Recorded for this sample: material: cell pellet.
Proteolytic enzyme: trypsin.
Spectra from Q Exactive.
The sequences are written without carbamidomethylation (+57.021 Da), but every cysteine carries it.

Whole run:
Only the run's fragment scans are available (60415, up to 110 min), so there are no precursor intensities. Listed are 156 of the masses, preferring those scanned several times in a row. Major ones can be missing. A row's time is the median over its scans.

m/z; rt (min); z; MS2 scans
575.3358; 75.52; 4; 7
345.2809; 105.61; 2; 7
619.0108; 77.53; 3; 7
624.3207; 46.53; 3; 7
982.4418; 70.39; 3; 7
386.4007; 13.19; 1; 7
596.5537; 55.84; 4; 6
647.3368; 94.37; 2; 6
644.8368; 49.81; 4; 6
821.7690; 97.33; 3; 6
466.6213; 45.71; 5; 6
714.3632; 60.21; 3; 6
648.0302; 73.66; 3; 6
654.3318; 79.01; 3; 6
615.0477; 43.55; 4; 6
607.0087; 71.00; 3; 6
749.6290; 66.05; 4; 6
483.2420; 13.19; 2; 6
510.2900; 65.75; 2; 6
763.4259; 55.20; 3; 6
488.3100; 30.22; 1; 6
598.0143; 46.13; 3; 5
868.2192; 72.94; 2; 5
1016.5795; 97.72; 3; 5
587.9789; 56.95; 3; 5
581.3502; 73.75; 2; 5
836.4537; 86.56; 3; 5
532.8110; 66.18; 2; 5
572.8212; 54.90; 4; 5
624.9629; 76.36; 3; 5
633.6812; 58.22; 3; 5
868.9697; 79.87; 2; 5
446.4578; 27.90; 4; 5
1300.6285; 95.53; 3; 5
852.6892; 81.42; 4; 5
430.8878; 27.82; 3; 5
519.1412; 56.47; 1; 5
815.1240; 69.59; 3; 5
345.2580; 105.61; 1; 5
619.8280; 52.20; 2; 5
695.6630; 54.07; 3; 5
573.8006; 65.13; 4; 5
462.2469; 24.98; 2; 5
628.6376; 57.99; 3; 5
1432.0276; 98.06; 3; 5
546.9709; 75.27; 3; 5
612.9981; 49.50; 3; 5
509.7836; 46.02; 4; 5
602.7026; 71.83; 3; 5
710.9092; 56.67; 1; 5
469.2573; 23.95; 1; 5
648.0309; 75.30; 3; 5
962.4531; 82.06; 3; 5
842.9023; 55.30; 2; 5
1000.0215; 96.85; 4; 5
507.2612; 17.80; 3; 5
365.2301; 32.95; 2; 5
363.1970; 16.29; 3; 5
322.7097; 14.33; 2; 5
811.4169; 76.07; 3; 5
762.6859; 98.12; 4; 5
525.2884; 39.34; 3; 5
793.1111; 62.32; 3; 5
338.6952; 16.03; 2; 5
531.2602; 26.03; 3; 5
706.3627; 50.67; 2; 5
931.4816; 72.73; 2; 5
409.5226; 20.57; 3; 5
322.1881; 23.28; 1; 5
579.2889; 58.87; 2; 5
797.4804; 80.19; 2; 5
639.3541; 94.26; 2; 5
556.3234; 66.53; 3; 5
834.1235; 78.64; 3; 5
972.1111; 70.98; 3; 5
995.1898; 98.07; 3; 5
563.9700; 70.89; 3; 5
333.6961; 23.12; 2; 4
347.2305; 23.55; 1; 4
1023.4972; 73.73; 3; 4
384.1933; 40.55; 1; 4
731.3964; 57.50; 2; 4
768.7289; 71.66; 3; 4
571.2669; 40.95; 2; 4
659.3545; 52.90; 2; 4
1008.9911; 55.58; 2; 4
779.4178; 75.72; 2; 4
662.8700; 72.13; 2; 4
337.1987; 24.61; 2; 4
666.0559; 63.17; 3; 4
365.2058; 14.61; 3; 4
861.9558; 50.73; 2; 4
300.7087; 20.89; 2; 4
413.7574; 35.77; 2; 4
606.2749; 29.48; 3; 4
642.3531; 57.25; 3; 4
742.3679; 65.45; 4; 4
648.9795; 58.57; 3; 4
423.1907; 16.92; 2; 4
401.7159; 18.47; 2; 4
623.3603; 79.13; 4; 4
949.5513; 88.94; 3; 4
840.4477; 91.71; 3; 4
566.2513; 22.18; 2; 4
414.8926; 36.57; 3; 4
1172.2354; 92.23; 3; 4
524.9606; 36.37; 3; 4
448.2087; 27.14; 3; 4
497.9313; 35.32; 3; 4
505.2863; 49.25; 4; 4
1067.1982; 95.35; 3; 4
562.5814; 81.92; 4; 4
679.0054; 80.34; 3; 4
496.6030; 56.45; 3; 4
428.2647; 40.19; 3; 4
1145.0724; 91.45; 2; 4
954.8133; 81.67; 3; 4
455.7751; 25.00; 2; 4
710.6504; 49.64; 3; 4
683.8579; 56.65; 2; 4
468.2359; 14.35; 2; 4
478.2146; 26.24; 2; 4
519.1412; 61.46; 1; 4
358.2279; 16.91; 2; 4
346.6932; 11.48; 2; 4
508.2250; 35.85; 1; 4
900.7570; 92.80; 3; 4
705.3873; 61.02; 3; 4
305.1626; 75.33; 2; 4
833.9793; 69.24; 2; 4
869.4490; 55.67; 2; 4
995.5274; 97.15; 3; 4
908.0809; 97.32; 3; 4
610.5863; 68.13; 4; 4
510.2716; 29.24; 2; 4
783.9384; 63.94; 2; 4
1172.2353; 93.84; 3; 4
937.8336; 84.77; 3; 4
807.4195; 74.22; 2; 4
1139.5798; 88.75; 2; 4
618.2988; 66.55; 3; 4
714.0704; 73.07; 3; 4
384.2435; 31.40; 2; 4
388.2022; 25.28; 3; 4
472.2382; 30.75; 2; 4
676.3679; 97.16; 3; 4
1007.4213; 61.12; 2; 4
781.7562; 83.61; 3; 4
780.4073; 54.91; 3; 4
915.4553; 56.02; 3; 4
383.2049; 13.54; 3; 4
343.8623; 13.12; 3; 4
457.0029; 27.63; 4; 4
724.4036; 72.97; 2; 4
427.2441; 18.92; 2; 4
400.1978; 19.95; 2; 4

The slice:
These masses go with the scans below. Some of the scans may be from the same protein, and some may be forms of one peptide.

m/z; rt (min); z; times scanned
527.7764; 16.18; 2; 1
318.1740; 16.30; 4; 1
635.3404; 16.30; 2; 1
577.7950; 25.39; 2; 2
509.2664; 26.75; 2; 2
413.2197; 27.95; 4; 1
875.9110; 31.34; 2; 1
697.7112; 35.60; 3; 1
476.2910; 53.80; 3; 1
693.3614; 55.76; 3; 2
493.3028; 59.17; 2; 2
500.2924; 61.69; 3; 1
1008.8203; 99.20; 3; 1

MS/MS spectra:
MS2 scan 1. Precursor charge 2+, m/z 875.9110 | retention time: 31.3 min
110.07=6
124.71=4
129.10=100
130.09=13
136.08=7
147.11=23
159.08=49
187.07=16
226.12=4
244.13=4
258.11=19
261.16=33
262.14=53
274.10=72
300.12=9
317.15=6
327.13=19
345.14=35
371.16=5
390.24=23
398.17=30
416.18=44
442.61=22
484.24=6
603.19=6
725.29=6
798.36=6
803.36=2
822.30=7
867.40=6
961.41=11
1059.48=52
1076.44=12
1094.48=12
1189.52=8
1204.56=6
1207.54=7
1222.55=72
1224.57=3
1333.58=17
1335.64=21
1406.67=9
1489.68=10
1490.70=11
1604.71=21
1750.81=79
Candidate: SADAALYGSSSESLKDK + a sodium ion in place of a proton (+21.982 Da) (site open) (confidence 90%)
Assigned peaks:
mz,ion
129.10,y1-H2O
1750.81,precursor
274.10,b3
1222.55,y11
262.14,y2
1059.48,y10
159.08,b2
416.18,b5
345.14,b4
398.17,b5-H2O
147.11,y1
390.24,y3
1335.64,y12
1604.71,b16
258.11,int(ADA)
327.13,b4-H2O
187.07,int(AD)
130.09,y1-NH3
1489.68,b15
1406.67,y13
136.08,Imm-Y
867.40,precursor-NH3++
317.15,a4
1204.56,y11-H2O
244.13,y2-H2O

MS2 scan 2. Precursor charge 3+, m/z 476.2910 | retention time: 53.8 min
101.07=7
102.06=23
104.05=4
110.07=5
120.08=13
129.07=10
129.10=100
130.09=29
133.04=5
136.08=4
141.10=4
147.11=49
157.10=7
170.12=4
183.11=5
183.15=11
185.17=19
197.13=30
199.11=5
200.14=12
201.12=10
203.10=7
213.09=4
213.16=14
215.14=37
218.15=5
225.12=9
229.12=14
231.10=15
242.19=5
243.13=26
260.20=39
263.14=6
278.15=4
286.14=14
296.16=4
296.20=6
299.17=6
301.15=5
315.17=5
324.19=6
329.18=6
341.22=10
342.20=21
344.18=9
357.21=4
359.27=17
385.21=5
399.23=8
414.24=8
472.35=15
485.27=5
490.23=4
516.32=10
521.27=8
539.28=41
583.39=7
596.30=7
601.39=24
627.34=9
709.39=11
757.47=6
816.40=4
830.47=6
Candidate: EIAKDLGVELVIK (confidence 99%)
Assigned peaks:
mz,ion
129.10,y1-H2O
147.11,y1
539.28,b5-H2O
260.20,y2
215.14,a2
130.09,y1-NH3
243.13,b2
601.39,y5
102.06,a1
342.20,int(VEL)
185.17,int(LV-CO)
359.27,y3
472.35,y4
286.14,int(DLG)
213.16,int(LV)
229.12,int(DL)
200.14,int(AK)
709.39,b7-H2O
201.12,int(DL-CO)
225.12,b2-H2O
414.24,int(KDLG)
399.23,int(LGVE)
157.10,int(GV)
583.39,y5-H2O
324.19,int(VEL-H2O)
315.17,int(AKD)
385.21,int(DLGV)
242.19,y2-H2O
296.16,b3-H2O
357.21,int(KDL)

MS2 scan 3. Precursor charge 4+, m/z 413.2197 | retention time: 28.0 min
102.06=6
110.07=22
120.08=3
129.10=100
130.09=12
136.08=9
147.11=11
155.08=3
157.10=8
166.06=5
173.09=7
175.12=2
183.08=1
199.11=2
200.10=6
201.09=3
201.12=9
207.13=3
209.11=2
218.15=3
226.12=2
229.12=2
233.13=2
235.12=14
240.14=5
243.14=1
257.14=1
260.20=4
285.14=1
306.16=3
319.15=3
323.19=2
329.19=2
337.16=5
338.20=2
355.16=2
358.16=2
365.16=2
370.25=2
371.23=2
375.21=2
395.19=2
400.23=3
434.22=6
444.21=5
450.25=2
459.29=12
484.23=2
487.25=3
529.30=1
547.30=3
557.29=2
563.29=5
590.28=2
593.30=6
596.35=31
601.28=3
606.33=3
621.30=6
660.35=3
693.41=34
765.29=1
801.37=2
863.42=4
Candidate: GVAEKDLEDPHAQIK (confidence 99%)
Assigned peaks:
mz,ion
129.10,a2
693.41,y6
596.35,y5
110.07,Imm-H
235.12,int(PH)
459.29,y4
130.09,y1-NH3
147.11,y1
201.12,int(DL-CO)
157.10,b2
173.09,int(AE-CO)
102.06,Imm-E
434.22,int(PHAQ)
200.10,int(AQ)
444.21,int(AEKD)
337.16,int(HAQ)
260.20,y2
207.13,int(PH-CO)
306.16,int(PHA)
201.09,int(AE)
547.30,int(PHAQI)
371.23,y3-NH3
450.25,int(HAQI)
229.12,int(DL)
370.25,y3-H2O
358.16,int(DLE)
183.08,int(AE-H2O)
243.14,int(LE)

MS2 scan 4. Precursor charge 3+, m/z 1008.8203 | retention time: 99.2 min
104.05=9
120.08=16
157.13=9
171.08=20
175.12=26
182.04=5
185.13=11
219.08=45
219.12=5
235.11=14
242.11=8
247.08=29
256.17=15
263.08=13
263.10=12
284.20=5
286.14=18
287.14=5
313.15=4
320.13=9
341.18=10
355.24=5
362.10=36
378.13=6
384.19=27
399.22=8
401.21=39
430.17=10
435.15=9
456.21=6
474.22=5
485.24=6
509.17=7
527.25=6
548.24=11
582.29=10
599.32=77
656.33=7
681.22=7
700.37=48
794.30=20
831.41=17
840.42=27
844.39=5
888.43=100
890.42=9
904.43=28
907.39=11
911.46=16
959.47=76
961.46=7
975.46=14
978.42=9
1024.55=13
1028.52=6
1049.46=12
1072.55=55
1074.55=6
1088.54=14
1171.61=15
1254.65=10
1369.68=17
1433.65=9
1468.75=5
Candidate: DMDFDGLLAALATGTVDM(+15.99)VLAGMTPTPER (confidence 99%)
Assigned peaks:
mz,ion
888.43,y8
599.32,y5
959.47,y9
1072.55,y10
700.37,y6
219.08,a2
401.21,y3
362.10,b3
247.08,b2
384.19,y3-NH3
175.12,y1
794.30,b7
286.14,int(DGL)
831.41,y7
1369.68,y13-CH4SO
120.08,Imm-F
256.17,int(LAA)
1171.61,y11
235.11,int(DF-CO)
263.10,int(DF)
1049.46,b10
185.13,int(LA)
907.39,b8
582.29,y5-NH3
1254.65,y12-CH4SO
978.42,b9
320.13,int(FDG)
157.13,int(LA-CO)
104.05,Imm-M
435.15,int(DFDG)
399.22,int(DGLL)
681.22,b6
509.17,b4
378.13,int(DFD)
485.24,y4-NH3
284.20,int(GLL)
1468.75,y14-CH4SO
355.24,int(GLLA)

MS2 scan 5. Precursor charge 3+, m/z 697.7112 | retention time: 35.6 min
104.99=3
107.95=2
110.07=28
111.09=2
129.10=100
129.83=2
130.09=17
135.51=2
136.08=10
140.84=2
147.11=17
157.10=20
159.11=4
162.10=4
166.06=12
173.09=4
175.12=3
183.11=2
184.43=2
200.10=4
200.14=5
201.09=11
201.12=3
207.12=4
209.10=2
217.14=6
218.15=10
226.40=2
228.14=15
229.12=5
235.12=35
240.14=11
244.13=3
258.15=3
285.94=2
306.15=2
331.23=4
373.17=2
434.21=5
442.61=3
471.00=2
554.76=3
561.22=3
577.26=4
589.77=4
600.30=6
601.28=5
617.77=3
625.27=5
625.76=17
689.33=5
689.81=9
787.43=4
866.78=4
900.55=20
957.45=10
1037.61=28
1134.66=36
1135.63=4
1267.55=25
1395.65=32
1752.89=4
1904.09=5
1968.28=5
Against scan 3, the neutral mass is about 441.26 Da heavier. Shared peaks include scan 3's b2 and y1. Moved by the same mass: scan 3's y4 to 900.55 (y8 here), y5 to 1037.61 (y9 here), y6 to 1134.66 (y10 here).
Candidate: GVAEKDLEDPHAQIKELAK (confidence 99%)
Assigned peaks:
mz,ion
129.10,a2
1134.66,y10
235.12,int(PH)
1037.61,y9
110.07,Imm-H
900.55,y8
157.10,b2
130.09,y1-NH3
147.11,y1
228.14,b3
240.14,int(EK-H2O)
201.09,int(AE)
957.45,b9
218.15,y2
600.30,b6
434.21,int(PHAQ)
200.14,a3
229.12,int(DL)
331.23,y3
173.09,int(AE-CO)
200.10,int(AQ)
207.12,int(PH-CO)
201.12,y2-NH3
244.13,int(KD)
258.15,int(EK)
373.17,int(EKD)
209.10,int(HA)

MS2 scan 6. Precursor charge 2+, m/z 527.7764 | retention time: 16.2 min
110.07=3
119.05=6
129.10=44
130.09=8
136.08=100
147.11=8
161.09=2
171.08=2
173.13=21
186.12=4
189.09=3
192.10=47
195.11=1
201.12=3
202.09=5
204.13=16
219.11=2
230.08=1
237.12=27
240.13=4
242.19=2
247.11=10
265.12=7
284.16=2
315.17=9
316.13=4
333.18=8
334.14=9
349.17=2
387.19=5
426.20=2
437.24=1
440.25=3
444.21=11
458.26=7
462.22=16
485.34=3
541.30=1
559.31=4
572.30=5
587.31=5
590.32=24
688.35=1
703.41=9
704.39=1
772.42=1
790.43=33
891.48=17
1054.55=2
Candidate: YTSIKEEGK (confidence 99%)
Assigned peaks:
mz,ion
136.08,Imm-Y
129.10,y1-H2O
790.43,y7
237.12,a2
590.32,y5
173.13,int(SI-CO)
891.48,y8
462.22,y4
204.13,y2
444.21,y4-H2O
247.11,b2-H2O
334.14,b3-H2O
315.17,y3-H2O
703.41,y6
130.09,y1-NH3
333.18,y3
147.11,y1
458.26,int(SIKE)
265.12,b2
572.30,y5-H2O
387.19,int(KEE)
186.12,y2-H2O
201.12,int(SI)
189.09,int(TS)
242.19,int(IK)
1054.55,precursor
161.09,int(TS-CO)
171.08,int(TS-H2O)
772.42,y7-H2O
437.24,y8-H2O++

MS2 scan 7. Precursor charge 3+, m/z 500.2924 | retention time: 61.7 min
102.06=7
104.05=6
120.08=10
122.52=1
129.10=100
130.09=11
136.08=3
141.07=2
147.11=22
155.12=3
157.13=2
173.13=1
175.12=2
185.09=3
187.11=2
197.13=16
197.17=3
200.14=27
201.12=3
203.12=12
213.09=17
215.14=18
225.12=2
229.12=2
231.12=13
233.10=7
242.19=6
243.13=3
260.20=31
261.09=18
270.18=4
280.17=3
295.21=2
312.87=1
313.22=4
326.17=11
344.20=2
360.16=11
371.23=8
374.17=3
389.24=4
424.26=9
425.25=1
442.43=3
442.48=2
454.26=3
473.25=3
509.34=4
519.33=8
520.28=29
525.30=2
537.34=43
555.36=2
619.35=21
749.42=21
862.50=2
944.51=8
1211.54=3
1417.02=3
Candidate: ELAKIPDIVMELK (confidence 99%)
Assigned peaks:
mz,ion
129.10,y1-H2O
537.34,b5-H2O
260.20,y2
520.28,y4
200.14,int(AK)
147.11,y1
749.42,b7-H2O
619.35,y5
215.14,a2
261.09,int(ME)
213.09,int(PD)
231.12,int(VM)
203.12,int(VM-CO)
130.09,y1-NH3
360.16,int(VME)
326.17,int(IPD)
424.26,b4-H2O
371.23,y3-H2O
944.51,y8
233.10,int(ME-CO)
102.06,a1
104.05,Imm-M
242.19,y2-H2O
389.24,y3
313.22,int(LAK)
243.13,b2
201.12,int(DI-CO)
454.26,int(KIPD)
374.17,int(MEL)
473.25,int(IVME)
185.09,int(PD-CO)
229.12,int(DI)
862.50,b8-H2O
555.36,b5
225.12,b2-H2O
344.20,int(IVM)

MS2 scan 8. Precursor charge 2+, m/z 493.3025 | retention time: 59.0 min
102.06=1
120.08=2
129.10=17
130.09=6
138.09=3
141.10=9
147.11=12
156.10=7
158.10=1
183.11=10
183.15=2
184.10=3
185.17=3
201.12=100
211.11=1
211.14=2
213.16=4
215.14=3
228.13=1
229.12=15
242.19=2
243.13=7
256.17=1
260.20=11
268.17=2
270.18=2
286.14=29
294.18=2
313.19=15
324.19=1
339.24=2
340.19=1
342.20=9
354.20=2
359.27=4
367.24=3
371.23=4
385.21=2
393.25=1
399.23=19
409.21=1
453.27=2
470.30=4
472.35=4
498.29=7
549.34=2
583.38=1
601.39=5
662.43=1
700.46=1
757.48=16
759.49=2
Relative to scan 2, the neutral mass is about 441.26 Da lighter. Recurring here: scan 2's y1, y2, y3, y4 and y5.
Candidate: DLGVELVIK (confidence 99%)
Assigned peaks:
mz,ion
201.12,a2
286.14,b3
399.23,int(LGVE)
129.10,y1-H2O
757.48,y7
229.12,b2
147.11,y1
260.20,y2
342.20,int(VEL)
243.13,int(EL)
130.09,y1-NH3
601.39,y5
359.27,y3
213.16,int(LV)
472.35,y4
215.14,int(EL-CO)
185.17,int(LV-CO)
270.18,int(LGV)
242.19,y2-H2O
385.21,b4
102.06,Imm-E
211.11,b2-H2O
324.19,int(VEL-H2O)
700.46,y6
583.38,y5-H2O

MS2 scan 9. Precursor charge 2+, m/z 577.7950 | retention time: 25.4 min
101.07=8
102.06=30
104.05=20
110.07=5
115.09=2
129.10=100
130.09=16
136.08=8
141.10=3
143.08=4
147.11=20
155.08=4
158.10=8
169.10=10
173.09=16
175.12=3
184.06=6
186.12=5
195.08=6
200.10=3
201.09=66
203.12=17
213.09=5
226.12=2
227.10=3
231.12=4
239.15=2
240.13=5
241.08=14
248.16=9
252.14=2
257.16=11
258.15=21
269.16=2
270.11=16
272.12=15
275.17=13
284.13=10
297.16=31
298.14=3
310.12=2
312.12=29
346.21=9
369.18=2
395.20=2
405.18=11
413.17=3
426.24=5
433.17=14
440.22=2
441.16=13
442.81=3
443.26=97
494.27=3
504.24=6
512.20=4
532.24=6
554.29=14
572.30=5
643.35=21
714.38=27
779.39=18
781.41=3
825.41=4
Candidate: unknown

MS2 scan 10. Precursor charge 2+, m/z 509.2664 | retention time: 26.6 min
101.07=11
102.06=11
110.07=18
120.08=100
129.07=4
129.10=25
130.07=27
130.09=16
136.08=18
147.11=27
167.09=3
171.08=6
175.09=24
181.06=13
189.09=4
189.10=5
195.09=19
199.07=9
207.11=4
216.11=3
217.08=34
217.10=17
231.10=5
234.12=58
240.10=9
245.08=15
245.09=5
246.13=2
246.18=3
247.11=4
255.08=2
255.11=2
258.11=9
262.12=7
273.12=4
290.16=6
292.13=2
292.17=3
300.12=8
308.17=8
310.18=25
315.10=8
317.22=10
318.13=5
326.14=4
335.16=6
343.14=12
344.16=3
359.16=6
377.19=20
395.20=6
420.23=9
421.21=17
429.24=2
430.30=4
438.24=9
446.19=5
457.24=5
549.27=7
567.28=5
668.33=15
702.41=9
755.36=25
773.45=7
Candidate: DEAGGSAIAVK (confidence 99%)
Assigned peaks:
mz,ion
217.08,a2
147.11,y1
129.10,y1-H2O
130.09,y1-NH3
245.08,b2
102.06,Imm-E
317.22,y3
702.41,y8
773.45,y9
430.30,y4
246.18,y2
Probable second peptide in the scan: NFSTEQYK, charge 2, m/z 508.74; its peaks: b2 262.12, y2 310.18, y3 438.24, y4 567.28, y5 668.33, y6 755.36

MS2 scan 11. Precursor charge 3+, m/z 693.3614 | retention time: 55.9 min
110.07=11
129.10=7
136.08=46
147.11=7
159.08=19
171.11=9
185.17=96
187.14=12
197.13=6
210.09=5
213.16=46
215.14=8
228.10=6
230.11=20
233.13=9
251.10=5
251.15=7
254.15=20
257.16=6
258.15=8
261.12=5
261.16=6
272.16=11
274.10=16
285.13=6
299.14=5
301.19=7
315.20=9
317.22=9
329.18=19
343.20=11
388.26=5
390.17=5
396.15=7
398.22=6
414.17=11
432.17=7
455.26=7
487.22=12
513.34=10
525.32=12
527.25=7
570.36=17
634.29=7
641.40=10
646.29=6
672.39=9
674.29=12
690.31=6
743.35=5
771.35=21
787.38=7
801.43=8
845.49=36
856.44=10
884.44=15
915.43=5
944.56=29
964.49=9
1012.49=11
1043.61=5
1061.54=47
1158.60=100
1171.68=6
Candidate: IVLGTSADYPPYEFHLQK (confidence 99%)
Assigned peaks:
mz,ion
1158.60,y9
185.17,a2
1061.54,y8
136.08,Imm-Y
213.16,b2
771.35,int(PPYEFH)
159.08,int(GT)
274.10,int(SAD)
674.29,int(PYEFH)
525.32,y4
487.22,int(PPYE)
110.07,Imm-H
233.13,int(YP-CO)
672.39,y5
171.11,int(LG)
964.49,y7
258.15,y2-NH3
801.43,y6
634.29,int(PPYEF)
147.11,y1
129.10,y1-H2O
251.15,int(HL)
787.38,int(PYEFHL)
285.13,int(FH)
257.16,y2-H2O
398.22,int(FHL)
390.17,int(PYE)
388.26,y3
261.12,int(YP)
Probable second peptide in the scan: ITGAVVGFAGPVGLK, charge 2, m/z 693.41; its peaks: b2 215.14, b3 272.16, y3 317.22, b4 343.20, y5 513.34, y6 570.36, y7 641.40, y9 845.49, y10 944.56, y13 1171.68

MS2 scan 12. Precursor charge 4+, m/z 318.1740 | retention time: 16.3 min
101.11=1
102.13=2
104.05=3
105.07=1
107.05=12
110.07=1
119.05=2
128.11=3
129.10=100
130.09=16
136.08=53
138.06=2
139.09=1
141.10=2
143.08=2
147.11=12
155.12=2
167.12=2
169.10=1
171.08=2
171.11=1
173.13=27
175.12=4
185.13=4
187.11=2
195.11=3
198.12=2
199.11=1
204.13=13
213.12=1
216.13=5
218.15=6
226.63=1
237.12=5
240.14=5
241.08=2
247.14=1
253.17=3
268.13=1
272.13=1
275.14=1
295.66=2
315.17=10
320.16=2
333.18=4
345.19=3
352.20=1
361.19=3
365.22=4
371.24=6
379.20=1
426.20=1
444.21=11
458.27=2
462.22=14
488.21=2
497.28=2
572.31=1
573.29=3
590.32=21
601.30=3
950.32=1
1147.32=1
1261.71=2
Compared with scan 6, the neutral mass is about 215.13 Da heavier. The peaks in common include that scan's y1, y2, y3, y4 and y5.
Candidate: SKYTSIKEEGK (confidence 99%)
Assigned peaks:
mz,ion
129.10,y1-H2O
136.08,Imm-Y
590.32,y5
130.09,y1-NH3
462.22,y4
204.13,y2
147.11,y1
444.21,y4-H2O
315.17,y3-H2O
216.13,b2
333.18,y3
361.19,b3-H2O
573.29,y5-NH3
295.66,y5++
198.12,b2-H2O
187.11,y2-NH3
379.20,b3
199.11,b2-NH3
572.31,y5-H2O
352.20,y6++
101.11,Imm-K
275.14,b5-H2O++

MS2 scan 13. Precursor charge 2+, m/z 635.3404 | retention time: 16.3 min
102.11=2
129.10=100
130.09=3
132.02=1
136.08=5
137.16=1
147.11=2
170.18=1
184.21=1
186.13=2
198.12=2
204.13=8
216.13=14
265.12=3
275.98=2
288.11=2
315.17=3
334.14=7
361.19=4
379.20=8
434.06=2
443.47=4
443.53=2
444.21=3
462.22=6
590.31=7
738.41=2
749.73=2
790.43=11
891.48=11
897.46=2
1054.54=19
The same neutral mass as scan 12, at another charge and at about the same time. Recurring here: that scan's b2, b3, y1, y2, y4 and y5.
Candidate: SKYTSIKEEGK (confidence 99%)
Assigned peaks:
mz,ion
129.10,y1-H2O
1054.54,y9
216.13,b2
891.48,y8
790.43,y7
204.13,y2
379.20,b3
590.31,y5
462.22,y4
136.08,Imm-Y
361.19,b3-H2O
130.09,y1-NH3
315.17,y3-H2O
444.21,y4-H2O
265.12,int(YT)
198.12,b2-H2O
147.11,y1
186.13,y2-H2O

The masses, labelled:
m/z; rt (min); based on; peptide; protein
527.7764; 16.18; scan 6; YTSIKEEGK; ABC transporter, substrate-binding protein, family 3 (A0A0B7GX12)
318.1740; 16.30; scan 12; SKYTSIKEEGK; ABC transporter, substrate-binding protein, family 3 (A0A0B7GX12)
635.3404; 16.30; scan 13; SKYTSIKEEGK; ABC transporter, substrate-binding protein, family 3 (A0A0B7GX12)
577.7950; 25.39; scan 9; no label; -
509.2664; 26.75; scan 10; DEAGGSAIAVK; ABC transporter, substrate-binding protein, family 3 (A0A0B7GX12)
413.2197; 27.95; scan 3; GVAEKDLEDPHAQIK; ABC transporter, substrate-binding protein, family 3 (A0A0B7GX12)
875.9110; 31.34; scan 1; SADAALYGSSSESLKDK + a sodium ion in place of a proton (+21.982 Da) (site open); ABC transporter, substrate-binding protein, family 3 (A0A0B7GX12)
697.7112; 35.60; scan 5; GVAEKDLEDPHAQIKELAK; ABC transporter, substrate-binding protein, family 3 (A0A0B7GX12)
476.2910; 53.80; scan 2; EIAKDLGVELVIK; ABC transporter, substrate-binding protein, family 3 (A0A0B7GX12)
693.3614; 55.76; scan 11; IVLGTSADYPPYEFHLQK; ABC transporter, substrate-binding protein, family 3 (A0A0B7GX12)
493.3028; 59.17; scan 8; DLGVELVIK; ABC transporter, substrate-binding protein, family 3 (A0A0B7GX12)
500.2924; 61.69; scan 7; ELAKIPDIVMELK; ABC transporter, substrate-binding protein, family 3 (A0A0B7GX12)
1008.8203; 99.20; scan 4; DMDFDGLLAALATGTVDM(+15.99)VLAGMTPTPER; ABC transporter, substrate-binding protein, family 3 (A0A0B7GX12)

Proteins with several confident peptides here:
- Scans 1, 2, 3, 4, 5, 6, 7, 8, 10, 11, 12 and 13: 11 peptides of ABC transporter, substrate-binding protein, family 3 (FUT82_03680, A0A0B7GX12, Treponema phagedenis). These scans cover residues 27-55, 71-112, 133-149, 169-196 and 229-239 of its 274 residues.